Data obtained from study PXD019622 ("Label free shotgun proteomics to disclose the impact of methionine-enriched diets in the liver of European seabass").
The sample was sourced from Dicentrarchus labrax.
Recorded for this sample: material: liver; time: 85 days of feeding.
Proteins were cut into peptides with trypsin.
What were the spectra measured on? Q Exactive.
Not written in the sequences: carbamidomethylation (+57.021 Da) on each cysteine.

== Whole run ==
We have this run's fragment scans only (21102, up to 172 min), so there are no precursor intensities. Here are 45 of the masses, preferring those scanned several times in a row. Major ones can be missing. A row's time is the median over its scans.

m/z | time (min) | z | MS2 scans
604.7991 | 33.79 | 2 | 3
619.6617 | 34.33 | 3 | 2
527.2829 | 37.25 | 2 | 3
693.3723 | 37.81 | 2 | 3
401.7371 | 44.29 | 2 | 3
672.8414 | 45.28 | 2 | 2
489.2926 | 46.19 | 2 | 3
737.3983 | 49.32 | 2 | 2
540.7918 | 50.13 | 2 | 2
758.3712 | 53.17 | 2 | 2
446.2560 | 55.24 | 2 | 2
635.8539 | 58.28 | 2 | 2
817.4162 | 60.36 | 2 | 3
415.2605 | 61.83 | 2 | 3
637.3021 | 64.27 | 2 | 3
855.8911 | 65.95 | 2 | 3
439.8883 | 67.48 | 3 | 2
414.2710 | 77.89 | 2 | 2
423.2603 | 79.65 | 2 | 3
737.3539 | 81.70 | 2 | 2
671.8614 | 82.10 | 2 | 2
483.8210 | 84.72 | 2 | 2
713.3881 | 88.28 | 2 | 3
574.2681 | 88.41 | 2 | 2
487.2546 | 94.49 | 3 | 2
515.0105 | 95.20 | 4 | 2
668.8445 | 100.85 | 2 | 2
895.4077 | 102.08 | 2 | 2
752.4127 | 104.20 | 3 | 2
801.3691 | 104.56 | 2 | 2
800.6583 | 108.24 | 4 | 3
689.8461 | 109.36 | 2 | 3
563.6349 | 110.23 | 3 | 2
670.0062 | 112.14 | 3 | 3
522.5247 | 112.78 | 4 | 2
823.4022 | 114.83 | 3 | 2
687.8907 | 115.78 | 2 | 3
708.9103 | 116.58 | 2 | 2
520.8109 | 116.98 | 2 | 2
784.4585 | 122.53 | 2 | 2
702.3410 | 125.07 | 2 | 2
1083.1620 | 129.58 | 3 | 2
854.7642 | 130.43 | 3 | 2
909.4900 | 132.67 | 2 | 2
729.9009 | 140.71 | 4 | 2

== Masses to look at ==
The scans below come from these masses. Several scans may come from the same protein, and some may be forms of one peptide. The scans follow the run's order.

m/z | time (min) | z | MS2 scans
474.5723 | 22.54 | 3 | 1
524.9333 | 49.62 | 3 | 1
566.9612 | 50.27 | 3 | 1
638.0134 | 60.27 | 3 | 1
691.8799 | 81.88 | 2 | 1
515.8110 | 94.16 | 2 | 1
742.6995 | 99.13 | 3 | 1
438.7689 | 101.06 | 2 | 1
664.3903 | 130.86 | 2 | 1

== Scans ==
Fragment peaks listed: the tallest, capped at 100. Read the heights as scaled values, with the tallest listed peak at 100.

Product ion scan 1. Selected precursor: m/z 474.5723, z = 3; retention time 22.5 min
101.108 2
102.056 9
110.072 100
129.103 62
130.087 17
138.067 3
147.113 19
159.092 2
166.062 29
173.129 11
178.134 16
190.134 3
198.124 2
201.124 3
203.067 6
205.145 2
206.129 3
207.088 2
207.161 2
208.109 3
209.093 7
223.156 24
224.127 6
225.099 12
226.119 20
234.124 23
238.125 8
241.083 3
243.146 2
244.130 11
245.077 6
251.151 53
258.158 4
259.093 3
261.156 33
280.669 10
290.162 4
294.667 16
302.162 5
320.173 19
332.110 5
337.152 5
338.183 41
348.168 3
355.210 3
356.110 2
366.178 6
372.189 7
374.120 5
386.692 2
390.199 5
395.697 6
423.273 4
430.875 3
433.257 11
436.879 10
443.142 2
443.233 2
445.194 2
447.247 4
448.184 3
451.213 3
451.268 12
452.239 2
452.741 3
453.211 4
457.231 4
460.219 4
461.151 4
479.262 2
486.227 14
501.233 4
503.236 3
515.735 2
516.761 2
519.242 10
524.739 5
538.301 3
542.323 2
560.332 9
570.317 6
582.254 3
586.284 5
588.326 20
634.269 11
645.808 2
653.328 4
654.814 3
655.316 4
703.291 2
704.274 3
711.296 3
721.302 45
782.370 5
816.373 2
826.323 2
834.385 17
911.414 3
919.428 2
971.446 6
Peak assignments: 147.113 y1 +K | 261.156 y2 +N | 390.199 y3 +E | 519.242 y4 +E | 634.269 y5 +D | 721.302 y6 +S | 834.385 y7 +L | 971.446 y8 +H | 486.227 y8++ | 586.284 y10++ +SI | 654.814 y11++ +H | 436.879 y11+++ | 251.151 b2 +LH | 338.183 b3 +S | 451.268 b4 +I | 588.326 b5 +H | 294.667 b5++ | 452.239 b8++ +LSD | 516.761 b9++ +E | 129.103 y1-H2O | 130.087 y1-NH3 | 243.146 y2-H2O | 244.130 y2-NH3 | 372.189 y3-H2O | 501.233 y4-H2O | 703.291 y6-H2O | 704.274 y6-NH3 | 816.373 y7-H2O | 645.808 y11-H2O++ | 320.173 b3-H2O | 433.257 b4-H2O | 570.317 b5-H2O | 443.233 b8-H2O++ | 223.156 a2 | 423.273 a4 | 560.332 a5 | 173.129 SI-CO internal | 201.124 SI internal | 203.067 SD internal | 207.088 HS-H2O internal | 225.099 HS internal | 241.083 EE-H2O internal | 245.077 DE internal | 259.093 EE internal | 332.110 SDE internal | 356.110 DEE-H2O internal | 374.120 DEE internal | 445.194 LSDE internal | 453.211 HLSD internal | 461.151 SDEE internal | 101.108 immonium K | 102.056 immonium E | 110.072 immonium H | 452.741 b8++ 13C | 655.316 y11++ 13C
Ranked matches:
* LHSIHLSDEENK | 99%
Protein: 6-pyruvoyl tetrahydrobiopterin synthase (pts, A0A8P4GUM0)

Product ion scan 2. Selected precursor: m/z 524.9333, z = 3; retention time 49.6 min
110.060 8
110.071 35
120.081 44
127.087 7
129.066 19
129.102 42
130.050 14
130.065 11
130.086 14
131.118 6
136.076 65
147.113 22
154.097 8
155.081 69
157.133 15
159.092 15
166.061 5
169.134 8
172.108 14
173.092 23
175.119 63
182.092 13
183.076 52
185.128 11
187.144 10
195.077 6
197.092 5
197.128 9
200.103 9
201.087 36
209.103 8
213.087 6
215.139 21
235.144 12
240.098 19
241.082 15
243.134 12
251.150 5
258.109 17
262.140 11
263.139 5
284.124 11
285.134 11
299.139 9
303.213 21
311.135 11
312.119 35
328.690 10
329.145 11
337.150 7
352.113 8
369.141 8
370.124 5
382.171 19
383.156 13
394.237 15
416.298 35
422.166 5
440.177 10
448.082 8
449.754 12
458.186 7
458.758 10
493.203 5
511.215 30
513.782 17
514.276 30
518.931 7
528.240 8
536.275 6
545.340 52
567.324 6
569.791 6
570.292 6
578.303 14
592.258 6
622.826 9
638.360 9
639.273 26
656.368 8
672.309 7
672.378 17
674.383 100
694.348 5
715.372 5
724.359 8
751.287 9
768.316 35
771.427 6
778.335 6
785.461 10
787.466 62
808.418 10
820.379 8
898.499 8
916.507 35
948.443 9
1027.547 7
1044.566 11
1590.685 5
Peak assignments: 175.119 y1 +R | 303.213 y2 +K | 416.298 y3 +L | 545.340 y4 +E | 674.383 y5 +E | 787.466 y6 +L | 394.237 y6++ | 916.507 y7 +E | 458.758 y7++ | 1044.566 y8 +Q | 622.826 y10++ +AE | 200.103 b2 +QA | 329.145 b3 +E | 656.368 y5-H2O | 328.690 y5-H2O++ | 898.499 y7-H2O | 449.754 y7-H2O++ | 1027.547 y8-NH3 | 513.782 y8-H2O++ | 514.276 y8-NH3++ | 578.303 y9-H2O++ | 182.092 b2-H2O | 183.076 b2-NH3 | 311.135 b3-H2O | 312.119 b3-NH3 | 382.171 b4-H2O | 383.156 b4-NH3 | 511.215 b5-H2O | 639.273 b6-H2O | 768.316 b7-H2O | 172.108 a2 | 518.931 parent-H2O+++ | 173.092 AE-CO internal | 201.087 AE internal | 215.139 EL-CO internal | 240.098 EQ-H2O internal | 243.134 EL internal | 258.109 EQ internal | 458.186 EAEQ internal
Ranked matches:
* QAEAEQELEELKR | 99%
Protein: Lymphocyte specific protein 1 a (lsp1a, A0A8P4K7I3)

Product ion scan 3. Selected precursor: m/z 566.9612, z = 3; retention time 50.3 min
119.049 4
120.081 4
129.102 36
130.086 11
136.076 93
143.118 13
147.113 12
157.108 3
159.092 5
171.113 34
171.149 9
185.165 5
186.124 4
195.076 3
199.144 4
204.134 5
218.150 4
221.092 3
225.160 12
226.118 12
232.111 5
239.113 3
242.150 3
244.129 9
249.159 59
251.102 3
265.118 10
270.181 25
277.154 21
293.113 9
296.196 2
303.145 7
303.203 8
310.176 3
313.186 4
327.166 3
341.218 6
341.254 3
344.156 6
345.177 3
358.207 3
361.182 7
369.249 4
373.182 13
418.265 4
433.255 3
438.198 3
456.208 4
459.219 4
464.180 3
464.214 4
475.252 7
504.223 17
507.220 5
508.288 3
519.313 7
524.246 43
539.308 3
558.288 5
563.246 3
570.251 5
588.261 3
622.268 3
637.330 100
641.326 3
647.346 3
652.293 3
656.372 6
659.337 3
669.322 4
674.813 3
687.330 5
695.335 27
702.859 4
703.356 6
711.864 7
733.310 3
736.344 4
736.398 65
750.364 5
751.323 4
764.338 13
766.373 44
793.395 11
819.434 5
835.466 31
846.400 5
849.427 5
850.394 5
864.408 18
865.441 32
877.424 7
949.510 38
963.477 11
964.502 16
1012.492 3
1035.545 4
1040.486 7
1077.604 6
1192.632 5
Peak assignments: 361.182 y3 +RGE | 524.246 y4 +Y | 637.330 y5 +I | 736.398 y6 +V | 835.466 y7 +V | 949.510 y8 +N | 1077.604 y9 +K | 539.308 y9++ | 1192.632 y10 +D | 647.346 y11++ +T | 711.864 y12++ +E | 793.395 y13++ +Y | 277.154 b2 +IY | 622.268 b5 +ETD | 750.364 b6 +K | 864.408 b7 +N | 963.477 b8 +V | 344.156 y3-NH3 | 507.220 y4-NH3 | 702.859 y12-H2O++ | 703.356 y12-NH3++ | 846.400 b7-H2O | 249.159 a2 | 171.149 VV-CO internal | 199.144 VV internal | 244.129 DK internal | 265.118 YE-CO internal | 293.113 YE internal | 313.186 NVV internal | 327.166 TDK-H2O internal | 345.177 TDK internal | 433.255 IYR internal | 459.219 TDKN internal | 136.076 immonium Y
Ranked matches:
* IYETDKNVVIYRGE | 99%
Protein: 6-pyruvoyl tetrahydrobiopterin synthase (pts, A0A8P4GUM0)

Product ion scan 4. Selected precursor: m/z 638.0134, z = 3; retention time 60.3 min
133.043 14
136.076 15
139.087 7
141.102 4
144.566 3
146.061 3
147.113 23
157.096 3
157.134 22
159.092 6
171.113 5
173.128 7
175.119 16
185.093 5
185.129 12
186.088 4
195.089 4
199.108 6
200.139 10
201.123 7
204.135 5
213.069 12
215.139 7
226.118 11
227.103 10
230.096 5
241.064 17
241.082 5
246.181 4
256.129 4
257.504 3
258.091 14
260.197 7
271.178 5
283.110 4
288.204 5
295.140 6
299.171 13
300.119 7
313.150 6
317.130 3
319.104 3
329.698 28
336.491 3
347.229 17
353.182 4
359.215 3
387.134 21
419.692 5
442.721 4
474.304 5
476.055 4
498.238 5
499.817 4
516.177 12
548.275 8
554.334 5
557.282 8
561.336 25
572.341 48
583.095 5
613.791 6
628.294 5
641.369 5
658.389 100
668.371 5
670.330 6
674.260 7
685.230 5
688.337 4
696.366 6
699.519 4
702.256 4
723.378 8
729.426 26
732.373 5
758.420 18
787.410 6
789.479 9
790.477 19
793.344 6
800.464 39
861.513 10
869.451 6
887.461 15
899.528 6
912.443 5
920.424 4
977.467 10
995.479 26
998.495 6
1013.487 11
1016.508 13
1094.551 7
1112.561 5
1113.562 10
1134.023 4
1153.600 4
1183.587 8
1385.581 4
Peak assignments: 175.119 y1 +R | 288.204 y2 +L | 474.304 y4 +SV | 561.336 y5 +S | 658.389 y6 +P | 329.698 y6++ | 729.426 y7 +A | 800.464 y8 +A | 899.528 y9 +V | 185.129 b2 +AL | 696.366 b7 | 912.443 b9 +DT | 1013.487 b10 +T | 1112.561 b11 +V | 1183.587 b12 +A | 869.451 b18++ | 271.178 y2-NH3 | 995.479 b10-H2O | 1094.551 b11-H2O | 157.134 a2 | 668.371 a7 | 256.129 APS internal
Ranked matches:
* ALSTSHVDTTVAAPSSVLR | 90%
Protein: Polypyrimidine tract-binding protein 1 (ptbp1b, A0A8C4EH79)
Apparently also in the isolation window: CPEEWPQSLK, charge 2, m/z 637.30; its peaks: 147.113 y1 | 258.091 b2 | 260.197 y2 | 347.229 y3 | 387.134 b3 | 516.177 b4 | 572.341 y5 | 702.256 b5 | 758.420 y6 | 887.461 y7 | 1016.508 y8 | 1113.562 y9

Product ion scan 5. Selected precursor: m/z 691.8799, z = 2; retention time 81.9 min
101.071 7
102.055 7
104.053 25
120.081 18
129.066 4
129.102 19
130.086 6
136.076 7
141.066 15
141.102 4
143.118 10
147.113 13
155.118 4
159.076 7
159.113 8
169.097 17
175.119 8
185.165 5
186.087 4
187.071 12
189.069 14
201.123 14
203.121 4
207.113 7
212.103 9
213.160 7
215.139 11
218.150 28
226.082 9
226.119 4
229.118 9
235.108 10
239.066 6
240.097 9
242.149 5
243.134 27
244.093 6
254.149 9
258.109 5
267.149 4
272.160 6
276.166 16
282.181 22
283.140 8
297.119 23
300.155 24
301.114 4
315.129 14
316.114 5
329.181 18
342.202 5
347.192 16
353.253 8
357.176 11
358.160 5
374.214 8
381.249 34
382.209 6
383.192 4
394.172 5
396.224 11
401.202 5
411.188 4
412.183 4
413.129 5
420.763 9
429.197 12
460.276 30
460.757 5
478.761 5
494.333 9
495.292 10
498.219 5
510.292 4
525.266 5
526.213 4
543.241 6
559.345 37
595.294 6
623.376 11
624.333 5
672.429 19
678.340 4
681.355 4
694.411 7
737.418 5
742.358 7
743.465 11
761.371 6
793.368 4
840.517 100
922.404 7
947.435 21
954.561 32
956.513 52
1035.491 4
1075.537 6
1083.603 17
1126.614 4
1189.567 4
Peak assignments: 147.113 y1 +K | 218.150 y2 +A | 347.192 y3 +E | 460.276 y4 +I | 559.345 y5 +V | 672.429 y6 +I | 743.465 y7 +A | 840.517 y8 +P | 420.763 y8++ | 954.561 y9 +N | 1083.603 y10 +E | 187.071 b2 +AD | 300.155 b3 +I | 429.197 b4 +E | 543.241 b5 +N | 129.102 y1-H2O | 130.086 y1-NH3 | 201.123 y2-NH3 | 329.181 y3-H2O | 411.188 b4-H2O | 526.213 b5-NH3 | 159.076 a2 | 272.160 a3 | 401.202 a4 | 282.181 PAI internal | 283.140 NPA internal | 342.202 VIE internal | 357.176 IEN internal | 358.160 DIE internal | 381.249 PAIV internal | 396.224 NPAI internal | 412.183 ENPA internal | 494.333 PAIVI internal | 623.376 PAIVIE internal | 102.055 immonium E
Ranked matches:
* ADIENPAIVIEAK | 99%
Protein: Pyridoxal kinase (A0A8C4D901)
Apparently also in the isolation window: MGMSSVFFNKGENCIAAGR, charge 3, m/z 692.65; its peaks: 175.119 y1 | 189.069 b2 | 374.214 y4 | 761.371 y7 | 947.435 y9 | 1075.537 y10 | 1189.567 y11

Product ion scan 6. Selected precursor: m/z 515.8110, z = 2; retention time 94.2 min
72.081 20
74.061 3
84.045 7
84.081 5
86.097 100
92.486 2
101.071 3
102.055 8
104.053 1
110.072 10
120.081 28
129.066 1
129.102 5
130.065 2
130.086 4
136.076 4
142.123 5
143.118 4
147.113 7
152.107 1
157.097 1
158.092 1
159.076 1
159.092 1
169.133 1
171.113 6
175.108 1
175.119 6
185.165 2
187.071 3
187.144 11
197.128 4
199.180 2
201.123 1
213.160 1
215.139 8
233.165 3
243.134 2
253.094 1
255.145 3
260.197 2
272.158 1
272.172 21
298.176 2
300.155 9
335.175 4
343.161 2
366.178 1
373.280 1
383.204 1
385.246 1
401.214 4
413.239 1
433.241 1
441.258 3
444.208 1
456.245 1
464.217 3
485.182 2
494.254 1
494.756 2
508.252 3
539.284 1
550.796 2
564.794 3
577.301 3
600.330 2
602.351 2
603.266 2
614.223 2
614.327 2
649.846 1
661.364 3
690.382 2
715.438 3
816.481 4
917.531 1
Peak assignments: 147.113 y1 +K | 260.197 y2 +L | 373.280 y3 +L | 602.351 y5 +ND | 715.438 y6 +L | 816.481 y7 +T | 917.531 y8 +T | 215.139 b2 +IT | 129.102 y1-H2O | 130.086 y1-NH3 | 197.128 b2-H2O | 298.176 b3-H2O | 187.144 a2 | 343.161 LND internal | 444.208 TLND internal | 456.245 LNDL internal | 74.061 immonium T | 84.081 immonium K-NH3 | 86.097 immonium L/I
Ranked matches:
* ITTLNDLLK | 99%
Protein: Apolipoprotein Ea (apoea, A0A8C4E134)
Apparently also in the isolation window: TMHDELEIIEGMK, charge 3, m/z 515.91; its peaks: 335.175 y3 | 464.217 y4 | 485.182 b4 | 577.301 y5 | 614.223 b5 | 690.382 y6

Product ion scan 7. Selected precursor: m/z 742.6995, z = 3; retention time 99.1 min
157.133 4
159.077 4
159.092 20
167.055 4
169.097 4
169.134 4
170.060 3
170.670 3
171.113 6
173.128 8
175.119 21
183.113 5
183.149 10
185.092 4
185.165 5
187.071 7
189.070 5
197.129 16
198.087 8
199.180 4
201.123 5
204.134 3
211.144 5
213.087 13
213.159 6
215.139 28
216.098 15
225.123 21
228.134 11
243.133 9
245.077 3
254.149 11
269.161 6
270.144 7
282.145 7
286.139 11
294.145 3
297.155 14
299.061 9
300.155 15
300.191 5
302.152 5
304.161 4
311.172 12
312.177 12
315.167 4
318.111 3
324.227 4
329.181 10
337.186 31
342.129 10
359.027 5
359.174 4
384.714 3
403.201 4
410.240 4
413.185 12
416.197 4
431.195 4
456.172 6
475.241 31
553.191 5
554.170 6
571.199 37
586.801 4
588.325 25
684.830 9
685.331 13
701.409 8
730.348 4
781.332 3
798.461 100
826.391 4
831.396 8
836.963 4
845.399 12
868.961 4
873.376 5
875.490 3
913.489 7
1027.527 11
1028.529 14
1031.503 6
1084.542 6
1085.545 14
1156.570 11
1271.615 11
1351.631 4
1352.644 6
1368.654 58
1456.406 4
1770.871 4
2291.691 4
Peak assignments: 175.119 y1 +R | 312.177 y2 +H | 475.241 y3 +Y | 588.325 y4 +I | 701.409 y5 +I | 798.461 y6 +P | 913.489 y7 +D | 1027.527 y8 +N | 1156.570 y9 +E | 1368.654 y11 +PD | 684.830 y11++ | 243.133 b2 +EL | 300.155 b3 +G | 431.195 b4 +M | 1351.631 y11-NH3 | 225.123 b2-H2O | 282.145 b3-H2O | 413.185 b4-H2O | 215.139 a2 | 403.201 a4 | 169.134 VP-CO internal | 171.113 LG internal | 173.128 TV-CO internal | 183.113 TV-H2O internal | 183.149 PI-CO internal | 185.092 PD-CO internal | 189.070 GM internal | 197.129 VP internal | 198.087 NT-H2O internal | 201.123 TV internal | 211.144 PI internal | 213.087 PD internal | 216.098 NT internal | 228.134 LN internal | 245.077 DE internal | 297.155 NTV-H2O internal | 302.152 LGM internal | 311.172 LNT-H2O internal | 315.167 NTV internal | 324.227 PII internal | 329.181 LNT internal | 342.129 PDE internal | 359.174 MLN internal | 416.197 GMLN internal | 456.172 PDEN internal | 571.199 PDEND internal | 685.331 y11++ 13C | 1352.644 y11-NH3 13C
Ranked matches:
* ELGMLNTVPDENDPIIYHR | 99%
Protein: Transmembrane protein 266 (tmem266, A0A8C4GTI0)

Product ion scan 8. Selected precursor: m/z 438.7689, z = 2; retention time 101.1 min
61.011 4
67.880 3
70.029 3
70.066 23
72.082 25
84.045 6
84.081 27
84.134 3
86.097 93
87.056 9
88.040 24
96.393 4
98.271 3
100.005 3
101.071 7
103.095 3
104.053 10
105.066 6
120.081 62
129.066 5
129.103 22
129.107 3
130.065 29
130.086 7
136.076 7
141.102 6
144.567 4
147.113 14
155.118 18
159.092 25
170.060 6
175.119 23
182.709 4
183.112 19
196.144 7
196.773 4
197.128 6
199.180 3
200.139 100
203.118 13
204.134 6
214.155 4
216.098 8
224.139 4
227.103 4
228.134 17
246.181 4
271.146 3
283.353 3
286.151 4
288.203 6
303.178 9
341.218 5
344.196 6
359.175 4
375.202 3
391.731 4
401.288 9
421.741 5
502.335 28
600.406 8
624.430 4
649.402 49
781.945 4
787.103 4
Peak assignments: 175.119 y1 +R | 288.203 y2 +I | 401.288 y3 +L | 502.335 y4 +T | 649.402 y5 +F | 228.134 b2 +NL | 375.202 b3 +F | 87.056 a1 | 200.139 a2 | 86.097 immonium L/I | 120.081 immonium F
Ranked matches:
* NLFTLIR | 90%
Protein: Nuclear pore complex protein (nup107, A0A8C4DWQ7)

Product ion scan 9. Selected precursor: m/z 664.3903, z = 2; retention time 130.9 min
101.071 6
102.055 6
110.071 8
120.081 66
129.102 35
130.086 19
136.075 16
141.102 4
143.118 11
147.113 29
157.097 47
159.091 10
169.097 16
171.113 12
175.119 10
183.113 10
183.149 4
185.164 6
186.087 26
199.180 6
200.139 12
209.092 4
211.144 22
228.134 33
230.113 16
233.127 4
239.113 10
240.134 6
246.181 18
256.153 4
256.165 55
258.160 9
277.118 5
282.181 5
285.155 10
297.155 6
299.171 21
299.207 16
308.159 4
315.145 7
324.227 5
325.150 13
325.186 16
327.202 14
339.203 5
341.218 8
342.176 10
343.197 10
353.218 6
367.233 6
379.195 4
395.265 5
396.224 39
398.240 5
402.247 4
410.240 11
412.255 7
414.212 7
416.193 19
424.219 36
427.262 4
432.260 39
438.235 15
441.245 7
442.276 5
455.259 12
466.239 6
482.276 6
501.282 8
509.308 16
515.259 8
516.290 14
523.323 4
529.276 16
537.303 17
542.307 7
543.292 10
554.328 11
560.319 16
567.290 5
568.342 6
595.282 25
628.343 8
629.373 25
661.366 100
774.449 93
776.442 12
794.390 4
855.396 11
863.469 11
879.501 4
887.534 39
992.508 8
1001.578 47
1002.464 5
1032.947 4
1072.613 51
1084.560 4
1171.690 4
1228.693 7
Peak assignments: 147.113 y1 +K | 246.181 y2 +V | 432.260 y3 +W | 560.319 y4 +Q | 661.366 y5 +T | 774.449 y6 +I | 887.534 y7 +L | 1001.578 y8 +N | 1072.613 y9 +A | 1171.690 y10 +V | 1228.693 y11 +G | 157.097 b2 +VG | 256.165 b3 +V | 327.202 b4 +A | 441.245 b5 +N | 554.328 b6 +L | 130.086 y1-NH3 | 542.307 y4-H2O | 543.292 y4-NH3 | 424.219 b5-NH3 | 537.303 b6-NH3 | 879.501 b9-NH3 | 129.102 a2 | 299.207 a4 | 143.118 VA-CO internal | 171.113 VA internal | 186.087 AN internal | 200.139 NL-CO internal | 228.134 NL internal | 230.113 TQ internal | 285.155 VAN internal | 299.171 ANL internal | 315.145 QW internal | 325.186 ITQ-H2O internal | 341.218 NLI internal | 342.176 GVAN internal | 343.197 ITQ internal | 398.240 VANL internal | 412.255 ANLI internal | 414.212 QWV internal | 416.193 TQW internal | 515.259 TQWV internal | 529.276 ITQW internal | 101.071 immonium Q | 159.091 immonium W
Ranked matches:
* VGVANLITQWVK | 99%
Protein: Lymphocyte specific protein 1 a (lsp1a, A0A8P4K7I3)
Apparently also in the isolation window: THNLEPYFESFINNLR, charge 3, m/z 665.33; its peaks: 175.119 y1 | 239.113 b2 | 402.247 y3 | 466.239 b4 | 516.290 y4 | 595.282 b5 | 629.373 y5 | 776.442 y6 | 855.396 b7 | 863.469 y7 | 1002.464 b8

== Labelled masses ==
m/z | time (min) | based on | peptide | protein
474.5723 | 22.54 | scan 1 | LHSIHLSDEENK | pts
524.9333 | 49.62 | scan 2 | QAEAEQELEELKR | lsp1a
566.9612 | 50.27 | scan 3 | IYETDKNVVIYRGE | pts
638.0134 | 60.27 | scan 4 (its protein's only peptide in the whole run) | ALSTSHVDTTVAAPSSVLR | ptbp1b (rests on one peptide)
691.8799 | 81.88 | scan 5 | ADIENPAIVIEAK | Pyridoxal kinase (A0A8C4D901)
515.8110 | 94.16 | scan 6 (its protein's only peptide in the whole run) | ITTLNDLLK | apoea (rests on one peptide)
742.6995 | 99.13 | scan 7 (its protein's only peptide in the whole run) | ELGMLNTVPDENDPIIYHR | tmem266 (rests on one peptide)
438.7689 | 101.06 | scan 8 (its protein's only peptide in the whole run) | NLFTLIR | nup107 (rests on one peptide)
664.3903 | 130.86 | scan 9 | VGVANLITQWVK | lsp1a

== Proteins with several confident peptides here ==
- Scans 1 and 3: 2 peptides of 6-pyruvoyl tetrahydrobiopterin synthase (pts, A0A8P4GUM0). These scans cover residues 29-40 and 135-148 of its 148 residues.
- Scans 2 and 9: 2 peptides of Lymphocyte specific protein 1 a (lsp1a, A0A8P4K7I3). These scans cover residues 288-300 and 470-481 of its 575 residues.